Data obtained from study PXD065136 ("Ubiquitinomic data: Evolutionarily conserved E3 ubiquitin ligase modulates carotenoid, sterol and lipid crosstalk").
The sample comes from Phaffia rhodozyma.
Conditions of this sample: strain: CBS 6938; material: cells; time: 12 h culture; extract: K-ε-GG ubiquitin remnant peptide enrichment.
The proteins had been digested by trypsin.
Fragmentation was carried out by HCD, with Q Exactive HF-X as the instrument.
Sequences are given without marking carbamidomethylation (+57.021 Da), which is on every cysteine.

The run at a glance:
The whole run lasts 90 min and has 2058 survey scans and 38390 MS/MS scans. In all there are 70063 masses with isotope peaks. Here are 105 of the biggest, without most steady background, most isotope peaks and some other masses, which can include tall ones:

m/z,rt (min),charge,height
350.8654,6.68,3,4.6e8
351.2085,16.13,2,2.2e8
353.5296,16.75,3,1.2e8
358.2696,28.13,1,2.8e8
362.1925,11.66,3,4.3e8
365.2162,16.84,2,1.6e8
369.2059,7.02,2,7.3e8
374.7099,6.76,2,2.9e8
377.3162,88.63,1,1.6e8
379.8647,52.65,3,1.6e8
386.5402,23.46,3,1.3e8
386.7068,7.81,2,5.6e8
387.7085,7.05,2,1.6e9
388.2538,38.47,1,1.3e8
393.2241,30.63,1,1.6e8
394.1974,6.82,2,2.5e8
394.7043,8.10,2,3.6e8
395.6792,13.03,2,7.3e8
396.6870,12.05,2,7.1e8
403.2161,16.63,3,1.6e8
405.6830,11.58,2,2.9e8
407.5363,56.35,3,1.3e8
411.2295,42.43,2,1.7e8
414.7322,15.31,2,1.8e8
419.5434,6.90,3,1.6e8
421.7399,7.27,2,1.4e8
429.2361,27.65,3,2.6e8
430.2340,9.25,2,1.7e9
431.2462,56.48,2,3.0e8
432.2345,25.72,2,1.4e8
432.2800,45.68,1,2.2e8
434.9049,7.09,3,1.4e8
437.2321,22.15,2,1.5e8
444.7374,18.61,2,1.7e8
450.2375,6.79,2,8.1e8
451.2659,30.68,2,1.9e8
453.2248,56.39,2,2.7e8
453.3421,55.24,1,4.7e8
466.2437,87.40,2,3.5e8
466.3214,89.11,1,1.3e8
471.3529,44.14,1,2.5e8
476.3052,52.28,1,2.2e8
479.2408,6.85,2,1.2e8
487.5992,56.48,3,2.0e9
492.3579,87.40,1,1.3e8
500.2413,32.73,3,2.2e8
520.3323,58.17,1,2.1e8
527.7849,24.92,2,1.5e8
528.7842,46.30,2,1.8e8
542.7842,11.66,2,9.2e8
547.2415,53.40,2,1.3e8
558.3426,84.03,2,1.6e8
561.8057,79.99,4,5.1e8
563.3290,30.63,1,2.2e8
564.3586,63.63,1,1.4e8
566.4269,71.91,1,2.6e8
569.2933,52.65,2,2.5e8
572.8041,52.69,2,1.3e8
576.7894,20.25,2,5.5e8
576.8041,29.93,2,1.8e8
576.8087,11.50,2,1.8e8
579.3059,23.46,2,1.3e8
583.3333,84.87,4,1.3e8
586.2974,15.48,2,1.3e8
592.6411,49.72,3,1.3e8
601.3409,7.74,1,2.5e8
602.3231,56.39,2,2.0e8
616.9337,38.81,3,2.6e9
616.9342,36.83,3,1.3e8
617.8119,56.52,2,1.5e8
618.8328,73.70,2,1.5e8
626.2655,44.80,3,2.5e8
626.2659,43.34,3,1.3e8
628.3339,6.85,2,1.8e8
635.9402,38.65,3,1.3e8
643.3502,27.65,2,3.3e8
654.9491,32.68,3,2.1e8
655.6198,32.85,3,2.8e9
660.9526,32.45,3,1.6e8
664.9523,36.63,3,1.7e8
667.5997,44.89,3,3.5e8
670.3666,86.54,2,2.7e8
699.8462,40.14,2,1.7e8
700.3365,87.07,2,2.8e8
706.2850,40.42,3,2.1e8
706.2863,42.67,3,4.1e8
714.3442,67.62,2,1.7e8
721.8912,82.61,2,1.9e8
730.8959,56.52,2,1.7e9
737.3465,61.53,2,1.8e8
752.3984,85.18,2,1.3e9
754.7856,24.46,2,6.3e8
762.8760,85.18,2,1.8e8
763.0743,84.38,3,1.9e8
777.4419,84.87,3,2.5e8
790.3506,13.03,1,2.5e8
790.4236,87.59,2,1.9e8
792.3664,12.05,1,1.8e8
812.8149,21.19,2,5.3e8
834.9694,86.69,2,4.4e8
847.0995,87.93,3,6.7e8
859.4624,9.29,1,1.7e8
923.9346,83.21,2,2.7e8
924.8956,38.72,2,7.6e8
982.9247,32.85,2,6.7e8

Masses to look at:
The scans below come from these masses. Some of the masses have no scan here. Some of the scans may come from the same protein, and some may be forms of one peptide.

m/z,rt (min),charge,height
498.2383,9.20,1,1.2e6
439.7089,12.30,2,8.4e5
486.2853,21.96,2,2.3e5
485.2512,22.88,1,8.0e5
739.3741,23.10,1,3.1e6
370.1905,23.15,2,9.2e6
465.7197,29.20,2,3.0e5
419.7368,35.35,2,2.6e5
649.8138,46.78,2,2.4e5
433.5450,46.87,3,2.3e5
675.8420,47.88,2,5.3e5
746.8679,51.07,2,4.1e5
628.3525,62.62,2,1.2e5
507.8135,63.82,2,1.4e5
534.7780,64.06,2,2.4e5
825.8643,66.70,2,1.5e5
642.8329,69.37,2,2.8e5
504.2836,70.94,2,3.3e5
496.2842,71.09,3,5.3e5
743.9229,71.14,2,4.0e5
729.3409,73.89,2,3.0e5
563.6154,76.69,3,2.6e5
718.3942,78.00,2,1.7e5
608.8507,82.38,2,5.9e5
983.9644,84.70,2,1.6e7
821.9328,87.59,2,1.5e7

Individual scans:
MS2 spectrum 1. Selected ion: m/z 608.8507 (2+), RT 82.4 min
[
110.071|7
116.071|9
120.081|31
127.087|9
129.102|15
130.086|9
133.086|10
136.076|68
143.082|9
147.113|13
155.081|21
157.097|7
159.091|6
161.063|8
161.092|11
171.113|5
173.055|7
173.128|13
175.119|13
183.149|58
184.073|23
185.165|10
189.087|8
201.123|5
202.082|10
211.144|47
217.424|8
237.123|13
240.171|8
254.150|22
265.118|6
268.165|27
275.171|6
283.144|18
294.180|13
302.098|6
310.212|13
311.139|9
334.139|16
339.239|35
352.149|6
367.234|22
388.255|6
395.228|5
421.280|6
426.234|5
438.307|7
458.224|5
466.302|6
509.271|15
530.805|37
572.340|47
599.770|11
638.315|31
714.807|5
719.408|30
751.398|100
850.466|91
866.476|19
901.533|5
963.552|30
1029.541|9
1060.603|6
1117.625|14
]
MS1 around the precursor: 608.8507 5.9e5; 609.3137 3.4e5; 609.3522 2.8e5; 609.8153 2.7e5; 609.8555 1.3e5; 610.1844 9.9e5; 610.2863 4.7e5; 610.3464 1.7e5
ID: VGPLVLENTFK
ID confidence: confident
Runners-up: none
Explained peaks:
147.113,y1
294.180,y2
395.228,y3
509.271,y4
638.315,y5
751.398,y6
850.466,y7
963.552,y8
1060.603,y9
530.805,y9(2+)
1117.625,y10
157.097,b2
254.150,b3
367.234,b4
466.302,b5
130.086,y1-NH3
129.102,a2
339.239,a4
438.307,a5
127.087,internal-GP-CO
155.081,internal-GP
183.149,internal-PL-CO
211.144,internal-PL
268.165,internal-GPL
310.212,internal-PLV
458.224,internal-LENT
120.081,Imm-F

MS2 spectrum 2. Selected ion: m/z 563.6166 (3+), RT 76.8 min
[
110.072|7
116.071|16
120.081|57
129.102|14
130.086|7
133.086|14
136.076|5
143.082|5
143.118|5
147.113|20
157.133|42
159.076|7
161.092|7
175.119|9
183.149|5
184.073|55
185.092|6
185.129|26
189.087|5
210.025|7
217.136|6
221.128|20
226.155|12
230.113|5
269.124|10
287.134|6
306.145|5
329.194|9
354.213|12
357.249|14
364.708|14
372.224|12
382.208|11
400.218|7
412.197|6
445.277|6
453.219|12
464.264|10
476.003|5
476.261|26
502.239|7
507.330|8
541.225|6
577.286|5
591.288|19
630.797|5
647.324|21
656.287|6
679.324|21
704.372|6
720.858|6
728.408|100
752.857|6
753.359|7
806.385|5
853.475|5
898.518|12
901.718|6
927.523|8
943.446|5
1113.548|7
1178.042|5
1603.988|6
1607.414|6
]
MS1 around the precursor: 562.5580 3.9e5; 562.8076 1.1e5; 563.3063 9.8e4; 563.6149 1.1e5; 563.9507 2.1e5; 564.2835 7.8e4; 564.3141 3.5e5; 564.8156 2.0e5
ID: ALFPM(+15.99)GLHCTGMPIK
ID confidence: confident
Runners-up: none
Explained peaks:
147.113,y1
357.249,y3
806.385,y7
943.446,y8
1113.548,y10
630.797,y11(2+)
679.324,y12(2+)
453.219,y12(3+)
752.857,y13(2+)
502.239,y13(3+)
185.129,b2
129.102,y1-H2O
130.086,y1-NH3
647.324,y12-CH4SO(2+)
720.858,y13-CH4SO(2+)
157.133,a2
110.072,Imm-H
120.081,Imm-F
753.359,y13(2+)+i
Looks chimeric with: STSAPKPAIMIDFPGR, 3+, precursor 563.30. Ions: y1 175.119, b2 189.087, y3 329.194, y4 476.261, y5 591.288, y6 704.372, b9 853.475

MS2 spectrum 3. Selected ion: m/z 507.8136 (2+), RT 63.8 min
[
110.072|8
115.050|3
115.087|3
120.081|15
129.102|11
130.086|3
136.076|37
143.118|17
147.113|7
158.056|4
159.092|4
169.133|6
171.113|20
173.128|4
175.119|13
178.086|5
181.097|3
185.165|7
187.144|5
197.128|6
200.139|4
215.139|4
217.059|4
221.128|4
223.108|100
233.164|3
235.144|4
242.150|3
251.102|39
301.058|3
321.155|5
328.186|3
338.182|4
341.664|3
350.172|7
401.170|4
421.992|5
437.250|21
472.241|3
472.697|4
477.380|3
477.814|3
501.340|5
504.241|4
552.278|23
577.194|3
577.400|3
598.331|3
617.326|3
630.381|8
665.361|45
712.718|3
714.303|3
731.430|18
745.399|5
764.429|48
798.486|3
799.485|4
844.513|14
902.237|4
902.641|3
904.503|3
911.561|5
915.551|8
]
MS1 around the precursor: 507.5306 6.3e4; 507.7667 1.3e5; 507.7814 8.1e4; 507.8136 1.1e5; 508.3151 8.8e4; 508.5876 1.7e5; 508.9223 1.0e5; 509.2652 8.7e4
ID: VALTEAGLIK
ID confidence: confident
Runners-up: none
Explained peaks:
147.113,y1
501.340,y5
630.381,y6
731.430,y7
844.513,y8
915.551,y9
171.113,b2
129.102,y1-H2O
130.086,y1-NH3
143.118,a2
Looks chimeric with: SYVLDVYR, 2+, precursor 507.77. Ions: y1 175.119, b2 251.102, y2 338.182, b3 350.172, y3 437.250, y4 552.278, y5 665.361, y6 764.429

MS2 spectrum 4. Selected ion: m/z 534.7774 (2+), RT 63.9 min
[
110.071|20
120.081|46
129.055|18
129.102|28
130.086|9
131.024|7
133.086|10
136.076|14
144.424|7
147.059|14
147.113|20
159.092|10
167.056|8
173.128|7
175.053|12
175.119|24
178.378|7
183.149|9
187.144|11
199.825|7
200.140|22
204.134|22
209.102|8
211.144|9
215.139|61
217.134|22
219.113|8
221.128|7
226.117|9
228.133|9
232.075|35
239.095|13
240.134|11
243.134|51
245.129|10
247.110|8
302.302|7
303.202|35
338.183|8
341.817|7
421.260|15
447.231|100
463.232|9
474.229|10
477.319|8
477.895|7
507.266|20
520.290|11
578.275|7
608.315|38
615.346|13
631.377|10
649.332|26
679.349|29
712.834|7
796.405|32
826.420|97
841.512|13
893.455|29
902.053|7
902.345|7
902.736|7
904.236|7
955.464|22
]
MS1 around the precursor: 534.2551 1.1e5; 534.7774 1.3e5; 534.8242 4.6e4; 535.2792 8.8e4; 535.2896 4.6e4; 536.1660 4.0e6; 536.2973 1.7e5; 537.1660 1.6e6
ID: IEFATGFQR
ID confidence: confident
Runners-up: none
Explained peaks:
175.119,y1
507.266,y4
608.315,y5
679.349,y6
826.420,y7
955.464,y8
243.134,b2
215.139,a2
120.081,Imm-F

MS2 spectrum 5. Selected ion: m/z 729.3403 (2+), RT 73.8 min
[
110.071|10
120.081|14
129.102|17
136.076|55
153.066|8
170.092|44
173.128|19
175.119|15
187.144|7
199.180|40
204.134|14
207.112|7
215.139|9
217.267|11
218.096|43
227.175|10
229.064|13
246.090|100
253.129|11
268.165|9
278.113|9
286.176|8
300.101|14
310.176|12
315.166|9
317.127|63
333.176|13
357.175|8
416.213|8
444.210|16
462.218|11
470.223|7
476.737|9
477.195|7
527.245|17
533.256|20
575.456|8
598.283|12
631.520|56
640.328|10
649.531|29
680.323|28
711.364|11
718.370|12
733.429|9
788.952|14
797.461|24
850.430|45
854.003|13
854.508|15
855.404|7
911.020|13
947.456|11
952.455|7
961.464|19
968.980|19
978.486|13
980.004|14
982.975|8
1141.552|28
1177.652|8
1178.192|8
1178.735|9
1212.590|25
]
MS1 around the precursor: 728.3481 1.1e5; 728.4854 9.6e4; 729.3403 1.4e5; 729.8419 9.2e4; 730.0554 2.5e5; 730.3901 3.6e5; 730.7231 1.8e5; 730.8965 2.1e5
ID: NMAYQGIFAEEGK
ID confidence: confident
Runners-up: none
Explained peaks:
204.134,y2
333.176,y3
462.218,y4
533.256,y5
680.323,y6
850.430,y8
978.486,y9
1141.552,y10
1212.590,y11
246.090,b2
317.127,b3
129.102,y1-H2O
315.166,y3-H2O
444.210,y4-H2O
961.464,y9-NH3
598.283,y11-NH3(2+)
229.064,b2-NH3
300.101,b3-NH3
218.096,a2
477.195,internal-FAEE
120.081,Imm-F
136.076,Imm-Y

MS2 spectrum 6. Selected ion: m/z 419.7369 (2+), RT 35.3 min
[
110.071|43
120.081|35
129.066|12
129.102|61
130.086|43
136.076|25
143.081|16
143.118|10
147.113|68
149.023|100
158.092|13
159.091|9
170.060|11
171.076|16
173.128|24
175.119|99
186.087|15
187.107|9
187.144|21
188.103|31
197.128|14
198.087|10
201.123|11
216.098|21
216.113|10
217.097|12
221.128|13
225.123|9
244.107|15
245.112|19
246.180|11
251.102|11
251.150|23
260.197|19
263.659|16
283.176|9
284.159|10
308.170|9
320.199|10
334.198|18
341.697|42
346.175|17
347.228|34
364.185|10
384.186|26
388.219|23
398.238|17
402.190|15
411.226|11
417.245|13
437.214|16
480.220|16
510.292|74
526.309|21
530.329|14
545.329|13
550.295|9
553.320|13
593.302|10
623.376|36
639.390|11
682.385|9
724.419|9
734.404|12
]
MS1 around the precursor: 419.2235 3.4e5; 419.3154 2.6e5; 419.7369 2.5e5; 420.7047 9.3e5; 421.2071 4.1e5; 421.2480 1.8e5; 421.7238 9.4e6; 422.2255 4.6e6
ID: NTIYSIK
ID confidence: confident
Runners-up: none
Explained peaks:
147.113,y1
260.197,y2
347.228,y3
510.292,y4
623.376,y5
724.419,y6
216.098,b2
129.102,y1-H2O
130.086,y1-NH3
198.087,b2-H2O
188.103,a2
411.226,prec-NH3(2+)
346.175,internal-IYS-H2O
364.185,internal-IYS
136.076,Imm-Y

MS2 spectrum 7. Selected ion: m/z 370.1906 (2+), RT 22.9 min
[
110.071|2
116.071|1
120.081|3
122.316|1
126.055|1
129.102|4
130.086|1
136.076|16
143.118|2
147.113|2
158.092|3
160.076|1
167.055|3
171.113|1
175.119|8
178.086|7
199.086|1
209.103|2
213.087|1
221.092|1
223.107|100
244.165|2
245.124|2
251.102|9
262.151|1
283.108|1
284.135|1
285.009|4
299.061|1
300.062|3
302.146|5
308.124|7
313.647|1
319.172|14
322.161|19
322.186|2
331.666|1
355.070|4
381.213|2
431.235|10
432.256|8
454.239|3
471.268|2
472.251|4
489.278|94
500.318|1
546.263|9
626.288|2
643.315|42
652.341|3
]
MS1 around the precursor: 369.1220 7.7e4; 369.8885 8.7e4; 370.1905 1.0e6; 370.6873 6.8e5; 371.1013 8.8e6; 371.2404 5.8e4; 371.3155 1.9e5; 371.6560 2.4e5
ID: SYGLGSR
ID confidence: confident
Runners-up: none
Explained peaks:
175.119,y1
262.151,y2
319.172,y3
432.256,y4
489.278,y5
652.341,y6
251.102,b2
308.124,b3
158.092,y1-NH3
245.124,y2-NH3
302.146,y3-NH3
471.268,y5-H2O
472.251,y5-NH3
223.107,a2
143.118,internal-GL-CO
171.113,internal-GL
221.092,internal-YG
136.076,Imm-Y

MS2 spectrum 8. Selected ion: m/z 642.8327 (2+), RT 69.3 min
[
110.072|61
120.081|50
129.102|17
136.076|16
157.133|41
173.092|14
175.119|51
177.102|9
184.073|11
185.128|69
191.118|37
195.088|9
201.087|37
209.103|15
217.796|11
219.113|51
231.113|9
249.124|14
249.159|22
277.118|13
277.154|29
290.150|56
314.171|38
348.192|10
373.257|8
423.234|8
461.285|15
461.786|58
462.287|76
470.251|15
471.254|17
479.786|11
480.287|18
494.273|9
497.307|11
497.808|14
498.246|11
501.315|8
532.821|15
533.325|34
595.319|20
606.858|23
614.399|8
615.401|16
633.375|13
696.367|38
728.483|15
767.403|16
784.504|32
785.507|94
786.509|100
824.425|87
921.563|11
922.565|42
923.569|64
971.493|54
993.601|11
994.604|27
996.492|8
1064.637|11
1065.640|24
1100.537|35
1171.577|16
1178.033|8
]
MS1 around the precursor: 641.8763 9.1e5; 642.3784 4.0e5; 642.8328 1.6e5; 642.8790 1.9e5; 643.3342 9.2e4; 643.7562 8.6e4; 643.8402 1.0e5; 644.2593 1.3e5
ID: IAEFGATTAFTR
ID confidence: confident
Runners-up: none
Explained peaks:
175.119,y1
423.234,y3
494.273,y4
595.319,y5
696.367,y6
767.403,y7
824.425,y8
971.493,y9
1100.537,y10
1171.577,y11
185.128,b2
314.171,b3
157.133,a2
120.081,Imm-F
Looks chimeric with: AFAAHGLLQVVR, 2+, precursor 641.37. Ions: b2 219.113, b3 290.150, y3 373.257, b5 498.246, y4 501.315, y5 614.399, y7 784.504, y8 921.563

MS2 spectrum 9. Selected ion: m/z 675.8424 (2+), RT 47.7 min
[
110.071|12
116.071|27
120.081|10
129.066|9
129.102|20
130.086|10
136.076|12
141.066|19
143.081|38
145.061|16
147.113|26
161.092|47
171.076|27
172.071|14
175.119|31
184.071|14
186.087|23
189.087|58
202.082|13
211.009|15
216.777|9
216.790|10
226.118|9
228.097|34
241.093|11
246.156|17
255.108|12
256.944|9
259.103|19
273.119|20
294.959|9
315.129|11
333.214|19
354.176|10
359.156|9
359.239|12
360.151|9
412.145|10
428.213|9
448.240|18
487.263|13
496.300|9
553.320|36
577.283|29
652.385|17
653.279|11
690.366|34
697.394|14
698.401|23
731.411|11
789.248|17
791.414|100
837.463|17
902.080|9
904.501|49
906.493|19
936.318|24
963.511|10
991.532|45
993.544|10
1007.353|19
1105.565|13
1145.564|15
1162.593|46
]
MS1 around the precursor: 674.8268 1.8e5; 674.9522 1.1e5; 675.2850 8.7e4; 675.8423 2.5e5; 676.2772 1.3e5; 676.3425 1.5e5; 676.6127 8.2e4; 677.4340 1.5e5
ID: STGNSLTLEDSVK
ID confidence: confident
Runners-up: none
Explained peaks:
147.113,y1
333.214,y3
448.240,y4
577.283,y5
690.366,y6
791.414,y7
904.501,y8
991.532,y9
1105.565,y10
1162.593,y11
189.087,b2
360.151,b4
129.102,y1-H2O
130.086,y1-NH3
487.263,y9-H2O(2+)
1145.564,y11-NH3
171.076,b2-H2O
228.097,b3-H2O
161.092,a2
172.071,internal-GN
184.071,internal-NS-H2O
202.082,internal-NS
241.093,internal-GNS-H2O
255.108,internal-TGN-H2O
259.103,internal-GNS
273.119,internal-TGN

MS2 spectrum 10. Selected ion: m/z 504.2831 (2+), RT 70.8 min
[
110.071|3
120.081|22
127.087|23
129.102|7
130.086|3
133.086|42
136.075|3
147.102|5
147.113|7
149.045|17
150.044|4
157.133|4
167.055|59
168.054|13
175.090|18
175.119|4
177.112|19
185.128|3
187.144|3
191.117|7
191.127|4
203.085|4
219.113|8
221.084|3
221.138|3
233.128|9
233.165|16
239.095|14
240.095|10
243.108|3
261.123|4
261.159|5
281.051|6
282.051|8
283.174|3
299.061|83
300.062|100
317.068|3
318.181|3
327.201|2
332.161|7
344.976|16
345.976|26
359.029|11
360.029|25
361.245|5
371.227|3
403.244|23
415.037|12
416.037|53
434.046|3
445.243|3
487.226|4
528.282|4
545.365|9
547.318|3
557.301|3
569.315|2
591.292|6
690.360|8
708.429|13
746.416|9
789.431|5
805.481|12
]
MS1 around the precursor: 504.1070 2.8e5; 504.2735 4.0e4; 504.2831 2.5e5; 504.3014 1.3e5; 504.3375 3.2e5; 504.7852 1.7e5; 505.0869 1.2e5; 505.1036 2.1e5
ID: AMPYAITLK
ID confidence: probable
Runners-up: none
Explained peaks:
147.113,y1
361.245,y3
545.365,y5
708.429,y6
805.481,y7
403.244,y7(2+)
203.085,b2
129.102,y1-H2O
130.086,y1-NH3
175.090,a2
136.075,Imm-Y

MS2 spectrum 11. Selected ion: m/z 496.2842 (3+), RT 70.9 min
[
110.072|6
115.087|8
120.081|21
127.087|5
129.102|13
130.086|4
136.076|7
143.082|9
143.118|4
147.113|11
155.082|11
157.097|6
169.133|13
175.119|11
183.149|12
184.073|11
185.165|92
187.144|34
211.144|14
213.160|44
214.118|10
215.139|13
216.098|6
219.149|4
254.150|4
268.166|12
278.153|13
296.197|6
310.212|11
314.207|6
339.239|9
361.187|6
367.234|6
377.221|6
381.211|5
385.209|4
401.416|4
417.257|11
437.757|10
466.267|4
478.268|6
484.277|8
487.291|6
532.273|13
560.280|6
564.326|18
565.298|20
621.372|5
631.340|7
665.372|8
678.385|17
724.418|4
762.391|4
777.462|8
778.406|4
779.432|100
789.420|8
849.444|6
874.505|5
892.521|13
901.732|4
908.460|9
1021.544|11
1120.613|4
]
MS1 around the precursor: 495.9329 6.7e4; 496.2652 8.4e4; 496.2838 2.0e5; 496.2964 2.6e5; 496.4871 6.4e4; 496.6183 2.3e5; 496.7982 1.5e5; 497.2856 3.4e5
Relative to scan 1, this peptide measures about 270.14 Da heavier. Shared peaks include that scan's b2, b3 and b4. Shifted by that mass: scan 1's y1 to 417.257 (y2 here), y2 to 564.326 (y3 here), y3 to 665.372 (y4 here), y5 to 908.460 (y6 here), y6 to 1021.544 (y7 here).
ID: VGPLVLENTFK(+114.04)R
ID confidence: confident
Runners-up: none
Explained peaks:
175.119,y1
417.257,y2
564.326,y3
665.372,y4
908.460,y6
1021.544,y7
1120.613,y8
157.097,b2
254.150,b3
367.234,b4
762.391,y5-NH3
129.102,a2
339.239,a4
120.081,Imm-F
Looks chimeric with: VLTLSTVMK, 2+, precursor 496.30. Ions: y1 147.113, b2 213.160, y2 278.153, b3 314.207, y3 377.221, y4 478.268, y5 565.298, y6 678.385, y7 779.432, y8 892.521

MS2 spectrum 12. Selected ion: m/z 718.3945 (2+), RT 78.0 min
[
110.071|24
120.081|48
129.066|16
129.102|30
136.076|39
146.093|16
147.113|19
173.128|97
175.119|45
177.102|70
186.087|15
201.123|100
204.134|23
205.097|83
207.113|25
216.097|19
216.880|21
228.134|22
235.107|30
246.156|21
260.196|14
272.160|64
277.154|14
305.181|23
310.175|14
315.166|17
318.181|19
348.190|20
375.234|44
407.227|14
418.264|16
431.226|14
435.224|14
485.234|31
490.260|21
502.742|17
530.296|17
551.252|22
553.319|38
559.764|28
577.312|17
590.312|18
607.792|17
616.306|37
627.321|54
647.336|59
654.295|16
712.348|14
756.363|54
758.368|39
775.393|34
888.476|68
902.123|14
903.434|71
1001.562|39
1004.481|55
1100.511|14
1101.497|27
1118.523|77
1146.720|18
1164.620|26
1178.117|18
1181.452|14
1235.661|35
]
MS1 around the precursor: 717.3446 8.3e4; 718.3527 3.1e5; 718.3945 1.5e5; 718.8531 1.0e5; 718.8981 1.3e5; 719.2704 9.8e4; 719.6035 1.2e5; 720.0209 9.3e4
ID: TVAYLLQGGDITGK
ID confidence: confident
Runners-up: none
Explained peaks:
147.113,y1
204.134,y2
305.181,y3
418.264,y4
590.312,y6
647.336,y7
775.393,y8
888.476,y9
1001.562,y10
1164.620,y11
1235.661,y12
201.123,b2
272.160,b3
435.224,b4
129.102,y1-H2O
315.166,y7-H2O(2+)
758.368,y8-NH3
530.296,b5-H2O
173.128,a2
407.227,a4
348.190,internal-AYL
136.076,Imm-Y

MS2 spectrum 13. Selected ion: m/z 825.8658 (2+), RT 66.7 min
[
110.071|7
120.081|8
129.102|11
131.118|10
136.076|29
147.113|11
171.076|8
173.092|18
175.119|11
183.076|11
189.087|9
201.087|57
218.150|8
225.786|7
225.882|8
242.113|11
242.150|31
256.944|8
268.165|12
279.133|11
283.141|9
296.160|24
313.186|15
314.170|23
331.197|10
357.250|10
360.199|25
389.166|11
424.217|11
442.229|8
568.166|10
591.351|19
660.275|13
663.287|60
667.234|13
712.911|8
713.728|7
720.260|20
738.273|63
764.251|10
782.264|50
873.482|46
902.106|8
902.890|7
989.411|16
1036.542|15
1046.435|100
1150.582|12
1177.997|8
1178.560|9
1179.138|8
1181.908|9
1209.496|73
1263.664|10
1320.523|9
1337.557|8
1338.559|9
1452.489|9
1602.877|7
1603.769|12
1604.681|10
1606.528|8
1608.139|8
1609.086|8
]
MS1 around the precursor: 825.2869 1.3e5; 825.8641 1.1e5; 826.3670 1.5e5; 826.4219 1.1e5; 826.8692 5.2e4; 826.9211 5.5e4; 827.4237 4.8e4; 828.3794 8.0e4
ID: EALQYGYYGMDNAR
ID confidence: confident
Runners-up: none
Explained peaks:
175.119,y1
360.199,y3
663.287,y6
989.411,y8
1046.435,y9
1209.496,y10
1337.557,y11
201.087,b2
314.170,b3
442.229,b4
1320.523,y11-NH3
660.275,y11-H2O(2+)
183.076,b2-H2O
296.160,b3-H2O
424.217,b4-H2O
173.092,a2
242.150,internal-LQ
313.186,internal-ALQ
136.076,Imm-Y
1338.559,y11+i

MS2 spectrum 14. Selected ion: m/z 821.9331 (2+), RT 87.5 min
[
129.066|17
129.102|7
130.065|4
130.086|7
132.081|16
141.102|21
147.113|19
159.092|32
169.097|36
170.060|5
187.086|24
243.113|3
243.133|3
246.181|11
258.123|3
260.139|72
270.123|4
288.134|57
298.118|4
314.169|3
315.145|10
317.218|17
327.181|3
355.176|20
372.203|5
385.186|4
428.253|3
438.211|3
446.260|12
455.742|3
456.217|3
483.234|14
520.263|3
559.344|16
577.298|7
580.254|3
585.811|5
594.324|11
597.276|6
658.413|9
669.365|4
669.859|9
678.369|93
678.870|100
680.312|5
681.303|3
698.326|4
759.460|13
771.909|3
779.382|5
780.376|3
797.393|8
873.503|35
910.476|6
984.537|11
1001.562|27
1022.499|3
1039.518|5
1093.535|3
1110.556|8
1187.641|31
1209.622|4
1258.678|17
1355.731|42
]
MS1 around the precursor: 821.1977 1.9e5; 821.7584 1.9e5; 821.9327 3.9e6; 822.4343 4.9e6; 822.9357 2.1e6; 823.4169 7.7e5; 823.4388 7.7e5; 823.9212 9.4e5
ID: TWPAWQNTVLEAVK
ID confidence: confident
Runners-up: none
Explained peaks:
147.113,y1
246.181,y2
317.218,y3
446.260,y4
559.344,y5
658.413,y6
759.460,y7
873.503,y8
1001.562,y9
1187.641,y10
594.324,y10(2+)
1258.678,y11
1355.731,y12
678.369,y12(2+)
288.134,b2
385.186,b3
129.102,y1-H2O
130.086,y1-NH3
428.253,y4-H2O
984.537,y9-NH3
585.811,y10-NH3(2+)
669.365,y12-H2O(2+)
669.859,y12-NH3(2+)
270.123,b2-H2O
438.211,b4-H2O
260.139,a2
141.102,internal-PA-CO
169.097,internal-PA
243.133,internal-LE
258.123,internal-AW
314.169,internal-LEA
315.145,internal-WQ
355.176,internal-WPA
483.234,internal-PAWQ
597.276,internal-PAWQN
698.326,internal-PAWQNT
159.092,Imm-W
678.870,y12(2+)+i

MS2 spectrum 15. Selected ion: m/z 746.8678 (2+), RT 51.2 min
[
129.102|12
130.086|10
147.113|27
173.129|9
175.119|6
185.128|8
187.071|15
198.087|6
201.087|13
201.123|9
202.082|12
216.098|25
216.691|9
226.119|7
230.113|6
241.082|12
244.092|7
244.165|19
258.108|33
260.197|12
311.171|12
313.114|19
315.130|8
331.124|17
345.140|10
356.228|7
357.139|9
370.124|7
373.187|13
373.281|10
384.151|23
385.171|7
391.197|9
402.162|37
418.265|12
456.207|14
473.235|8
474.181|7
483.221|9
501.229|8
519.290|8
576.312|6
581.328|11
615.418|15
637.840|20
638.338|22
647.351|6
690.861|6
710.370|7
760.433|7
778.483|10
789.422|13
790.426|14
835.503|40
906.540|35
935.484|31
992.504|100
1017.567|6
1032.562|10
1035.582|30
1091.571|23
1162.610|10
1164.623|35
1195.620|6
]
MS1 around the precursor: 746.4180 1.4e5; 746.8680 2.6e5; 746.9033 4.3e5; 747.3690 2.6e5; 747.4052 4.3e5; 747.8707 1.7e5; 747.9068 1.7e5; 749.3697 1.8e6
ID: SGGEAVGPQEYTGLK
ID confidence: confident
Runners-up: none
Explained peaks:
147.113,y1
260.197,y2
418.265,y4
581.328,y5
710.370,y6
935.484,y8
992.504,y9
1091.571,y10
1162.610,y11
202.082,b3
331.124,b4
402.162,b5
501.229,b6
129.102,y1-H2O
130.086,y1-NH3
313.114,b4-H2O
384.151,b5-H2O
483.221,b6-H2O
473.235,a6
244.092,internal-GGE
258.108,internal-GEA
315.130,internal-GGEA

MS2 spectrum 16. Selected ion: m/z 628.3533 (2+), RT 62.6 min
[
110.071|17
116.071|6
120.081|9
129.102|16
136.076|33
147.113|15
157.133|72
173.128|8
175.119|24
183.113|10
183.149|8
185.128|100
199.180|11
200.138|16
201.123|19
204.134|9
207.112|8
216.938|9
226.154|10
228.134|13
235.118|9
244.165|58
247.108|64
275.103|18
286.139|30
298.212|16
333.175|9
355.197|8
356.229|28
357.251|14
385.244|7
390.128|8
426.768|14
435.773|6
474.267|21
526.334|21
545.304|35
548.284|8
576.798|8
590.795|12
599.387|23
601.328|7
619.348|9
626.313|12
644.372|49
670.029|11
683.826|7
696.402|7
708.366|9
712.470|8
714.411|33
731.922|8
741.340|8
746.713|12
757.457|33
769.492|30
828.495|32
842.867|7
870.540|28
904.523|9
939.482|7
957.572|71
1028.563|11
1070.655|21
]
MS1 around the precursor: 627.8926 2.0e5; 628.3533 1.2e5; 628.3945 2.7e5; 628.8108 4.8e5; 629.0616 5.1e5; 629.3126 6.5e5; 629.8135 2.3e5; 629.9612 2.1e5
ID: QVLNGLQGIEGK
ID confidence: probable
Runners-up: none
Explained peaks:
147.113,y1
204.134,y2
333.175,y3
1028.563,y10
228.134,b2
129.102,y1-H2O
200.138,a2
619.348,prec-H2O(2+)

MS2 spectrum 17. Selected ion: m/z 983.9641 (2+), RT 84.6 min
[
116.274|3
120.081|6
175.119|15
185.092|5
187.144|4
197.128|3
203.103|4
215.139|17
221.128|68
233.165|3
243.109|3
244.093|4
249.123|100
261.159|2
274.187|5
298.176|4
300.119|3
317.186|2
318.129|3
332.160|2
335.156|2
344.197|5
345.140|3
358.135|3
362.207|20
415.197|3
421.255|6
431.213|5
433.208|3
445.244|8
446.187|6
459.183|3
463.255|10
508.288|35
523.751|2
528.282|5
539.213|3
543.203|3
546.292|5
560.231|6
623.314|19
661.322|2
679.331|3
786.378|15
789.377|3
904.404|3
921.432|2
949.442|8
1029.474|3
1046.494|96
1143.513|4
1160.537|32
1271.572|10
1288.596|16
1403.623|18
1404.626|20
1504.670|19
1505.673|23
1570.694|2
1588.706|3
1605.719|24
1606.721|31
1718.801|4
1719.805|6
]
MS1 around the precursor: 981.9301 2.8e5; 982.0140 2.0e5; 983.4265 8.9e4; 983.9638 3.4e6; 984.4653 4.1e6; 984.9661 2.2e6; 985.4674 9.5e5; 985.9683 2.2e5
ID: TFITTDQNPYYDSFVR
ID confidence: confident
Runners-up: none
Explained peaks:
175.119,y1
274.187,y2
421.255,y3
508.288,y4
623.314,y5
786.378,y6
949.442,y7
1046.494,y8
523.751,y8(2+)
1160.537,y9
1288.596,y10
1403.623,y11
1504.670,y12
1605.719,y13
1718.801,y14
249.123,b2
362.207,b3
463.255,b4
679.331,b6
921.432,b8
1029.474,y8-NH3
1143.513,y9-NH3
1271.572,y10-NH3
344.197,b3-H2O
445.244,b4-H2O
546.292,b5-H2O
661.322,b6-H2O
789.377,b7-H2O
904.404,b8-NH3
221.128,a2
185.092,internal-TT-H2O
187.144,internal-IT-CO
197.128,internal-IT-H2O
203.103,internal-TT
215.139,internal-IT
233.165,internal-FI-CO
243.109,internal-QN
244.093,internal-DQ
261.159,internal-FI
300.119,internal-TTD-H2O
318.129,internal-TTD
345.140,internal-TDQ
358.135,internal-DQN
431.213,internal-ITTD
446.187,internal-TTDQ
459.183,internal-TDQN
539.213,internal-PYYD
120.081,Imm-F
1404.626,y11+i
1505.673,y12+i
1606.721,y13+i
1719.805,y14+i

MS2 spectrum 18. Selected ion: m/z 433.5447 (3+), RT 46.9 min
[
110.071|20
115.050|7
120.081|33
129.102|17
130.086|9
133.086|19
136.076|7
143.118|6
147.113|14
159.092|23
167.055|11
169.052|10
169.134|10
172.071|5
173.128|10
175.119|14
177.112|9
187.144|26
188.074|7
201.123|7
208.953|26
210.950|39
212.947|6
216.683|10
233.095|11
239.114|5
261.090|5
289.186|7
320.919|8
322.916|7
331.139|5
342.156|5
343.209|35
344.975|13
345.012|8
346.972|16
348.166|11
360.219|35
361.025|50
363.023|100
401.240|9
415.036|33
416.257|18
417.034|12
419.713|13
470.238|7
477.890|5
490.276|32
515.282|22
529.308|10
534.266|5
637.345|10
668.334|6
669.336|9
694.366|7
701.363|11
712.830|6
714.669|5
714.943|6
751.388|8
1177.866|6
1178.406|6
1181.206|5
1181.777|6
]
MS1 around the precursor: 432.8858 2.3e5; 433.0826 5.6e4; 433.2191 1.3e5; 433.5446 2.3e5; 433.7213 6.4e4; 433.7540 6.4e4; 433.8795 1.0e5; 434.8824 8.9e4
ID: MEVTHWPEAAK
ID confidence: confident
Runners-up: none
Explained peaks:
147.113,y1
289.186,y3
515.282,y5
701.363,y6
419.713,y7(2+)
470.238,y8(2+)
261.090,b2
129.102,y1-H2O
130.086,y1-NH3
201.123,y2-NH3
233.095,a2
110.071,Imm-H
159.092,Imm-W

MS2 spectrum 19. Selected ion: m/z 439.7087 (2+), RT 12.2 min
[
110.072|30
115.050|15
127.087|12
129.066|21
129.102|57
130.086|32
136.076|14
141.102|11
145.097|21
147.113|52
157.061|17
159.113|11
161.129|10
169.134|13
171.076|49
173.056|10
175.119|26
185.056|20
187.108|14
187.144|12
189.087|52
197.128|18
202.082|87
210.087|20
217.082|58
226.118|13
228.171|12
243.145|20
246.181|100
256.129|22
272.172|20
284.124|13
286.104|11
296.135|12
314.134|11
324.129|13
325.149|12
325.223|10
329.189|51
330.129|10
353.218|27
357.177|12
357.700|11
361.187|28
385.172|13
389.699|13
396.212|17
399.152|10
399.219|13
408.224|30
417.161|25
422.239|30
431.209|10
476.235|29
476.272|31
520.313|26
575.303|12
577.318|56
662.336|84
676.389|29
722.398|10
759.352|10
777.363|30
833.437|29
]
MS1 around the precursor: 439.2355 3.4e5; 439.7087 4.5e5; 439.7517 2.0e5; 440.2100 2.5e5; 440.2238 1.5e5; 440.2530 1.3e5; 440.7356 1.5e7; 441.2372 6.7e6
ID: TDSVDDVK
ID confidence: confident
Runners-up: none
Explained peaks:
147.113,y1
246.181,y2
476.235,y4
575.303,y5
662.336,y6
777.363,y7
217.082,b2
129.102,y1-H2O
130.086,y1-NH3
228.171,y2-H2O
759.352,y7-H2O
286.104,b3-H2O
385.172,b4-H2O
189.087,a2
330.129,internal-VDD
417.161,internal-DSVD

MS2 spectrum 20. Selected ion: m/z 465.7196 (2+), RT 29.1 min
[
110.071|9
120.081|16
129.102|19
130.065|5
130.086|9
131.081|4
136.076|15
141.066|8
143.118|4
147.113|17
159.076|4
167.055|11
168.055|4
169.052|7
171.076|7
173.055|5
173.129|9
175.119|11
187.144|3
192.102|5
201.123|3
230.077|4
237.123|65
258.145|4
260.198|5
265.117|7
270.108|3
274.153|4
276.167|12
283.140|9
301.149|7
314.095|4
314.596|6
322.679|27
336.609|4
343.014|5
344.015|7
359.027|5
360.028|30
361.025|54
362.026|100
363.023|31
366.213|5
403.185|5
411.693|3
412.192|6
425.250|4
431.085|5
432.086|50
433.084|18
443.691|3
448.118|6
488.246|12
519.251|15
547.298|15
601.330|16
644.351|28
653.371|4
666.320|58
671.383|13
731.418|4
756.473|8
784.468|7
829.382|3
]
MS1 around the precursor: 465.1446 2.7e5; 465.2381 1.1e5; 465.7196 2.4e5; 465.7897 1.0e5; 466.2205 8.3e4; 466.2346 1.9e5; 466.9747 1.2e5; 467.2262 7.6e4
ID: TYFNETR
ID confidence: probable
Runners-up: none
Explained peaks:
175.119,y1
276.167,y2
519.251,y4
666.320,y5
829.382,y6
265.117,b2
237.123,a2
120.081,Imm-F
136.076,Imm-Y

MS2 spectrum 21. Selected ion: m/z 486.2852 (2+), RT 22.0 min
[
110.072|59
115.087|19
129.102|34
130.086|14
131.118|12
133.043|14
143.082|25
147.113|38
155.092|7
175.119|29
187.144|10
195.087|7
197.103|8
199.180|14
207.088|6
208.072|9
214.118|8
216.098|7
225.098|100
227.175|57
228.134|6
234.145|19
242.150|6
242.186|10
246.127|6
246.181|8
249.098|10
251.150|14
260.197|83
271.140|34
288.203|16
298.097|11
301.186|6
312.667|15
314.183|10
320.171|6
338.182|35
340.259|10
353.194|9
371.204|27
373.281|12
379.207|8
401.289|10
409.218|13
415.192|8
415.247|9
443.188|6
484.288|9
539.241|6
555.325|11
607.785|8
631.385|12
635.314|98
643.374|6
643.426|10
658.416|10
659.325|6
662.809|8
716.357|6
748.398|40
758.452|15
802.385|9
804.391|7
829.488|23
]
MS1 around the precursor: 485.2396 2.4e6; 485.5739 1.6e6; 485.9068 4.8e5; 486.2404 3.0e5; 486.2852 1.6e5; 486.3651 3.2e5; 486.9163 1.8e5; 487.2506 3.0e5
ID: AAADK(+114.04)LIR
ID confidence: probable
Runners-up: none
Explained peaks:
175.119,y1
288.203,y2
401.289,y3
643.426,y4
758.452,y5
829.488,y6
415.247,y6(2+)
143.082,b2
214.118,b3
115.087,a2
Looks chimeric with: IQHCISCAIHSK, 3+, precursor 485.24. Ions: y1 147.113, y2 234.145, b2 242.150, y3 371.204, b3 379.207, y4 484.288, b4 539.241, y5 555.325, y7 802.385

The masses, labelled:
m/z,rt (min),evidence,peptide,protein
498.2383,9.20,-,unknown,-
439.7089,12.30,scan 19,TDSVDDVK,leucine--tRNA ligase (A0A0F7SJW3)
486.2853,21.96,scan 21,AAADK(+114.04)LIR,leucine--tRNA ligase (A0A0F7SJW3)
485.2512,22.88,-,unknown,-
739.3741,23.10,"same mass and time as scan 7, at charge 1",SYGLGSR,leucine--tRNA ligase (A0A0F7SJW3)
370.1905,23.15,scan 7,SYGLGSR,leucine--tRNA ligase (A0A0F7SJW3)
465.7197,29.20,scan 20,TYFNETR,leucine--tRNA ligase (A0A0F7SJW3)
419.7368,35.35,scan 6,NTIYSIK,leucine--tRNA ligase (A0A0F7SJW3)
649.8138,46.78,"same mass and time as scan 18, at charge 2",MEVTHWPEAAK,leucine--tRNA ligase (A0A0F7SJW3)
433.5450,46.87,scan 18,MEVTHWPEAAK,leucine--tRNA ligase (A0A0F7SJW3)
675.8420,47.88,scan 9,STGNSLTLEDSVK,leucine--tRNA ligase (A0A0F7SJW3)
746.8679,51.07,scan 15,SGGEAVGPQEYTGLK,leucine--tRNA ligase (A0A0F7SJW3)
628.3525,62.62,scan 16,QVLNGLQGIEGK,leucine--tRNA ligase (A0A0F7SJW3)
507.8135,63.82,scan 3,VALTEAGLIK,leucine--tRNA ligase (A0A0F7SJW3)
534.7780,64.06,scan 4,IEFATGFQR,leucine--tRNA ligase (A0A0F7SJW3)
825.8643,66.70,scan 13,EALQYGYYGMDNAR,leucine--tRNA ligase (A0A0F7SJW3)
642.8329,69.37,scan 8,IAEFGATTAFTR,leucine--tRNA ligase (A0A0F7SJW3)
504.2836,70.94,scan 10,AMPYAITLK,leucine--tRNA ligase (A0A0F7SJW3)
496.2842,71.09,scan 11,VGPLVLENTFK(+114.04)R,leucine--tRNA ligase (A0A0F7SJW3)
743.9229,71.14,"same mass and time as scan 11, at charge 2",VGPLVLENTFK(+114.04)R,leucine--tRNA ligase (A0A0F7SJW3)
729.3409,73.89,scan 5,NMAYQGIFAEEGK,leucine--tRNA ligase (A0A0F7SJW3)
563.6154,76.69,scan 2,ALFPM(+15.99)GLHCTGMPIK,leucine--tRNA ligase (A0A0F7SJW3)
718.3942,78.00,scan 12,TVAYLLQGGDITGK,leucine--tRNA ligase (A0A0F7SJW3)
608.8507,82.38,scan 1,VGPLVLENTFK,leucine--tRNA ligase (A0A0F7SJW3)
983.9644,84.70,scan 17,TFITTDQNPYYDSFVR,leucine--tRNA ligase (A0A0F7SJW3)
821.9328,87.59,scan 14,TWPAWQNTVLEAVK,leucine--tRNA ligase (A0A0F7SJW3)

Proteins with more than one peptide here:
- Scans 1, 2, 3, 4, 5, 6, 7, 8, 9, 10, 11, 12, 13, 14, 15, 16, 17, 18, 19, 20 and 21: 21 peptides of leucine--tRNA ligase (A0A0F7SJW3, Phaffia rhodozyma). These scans cover residues 16-27, 98-106, 112-134, 237-252, 270-276, 287-324, 372-384, 587-593, 611-617, 640-653, 753-765, 852-865, 978-991, 998-1005, 1008-1017, 1021-1029 and 1032-1043 of its 1113 residues.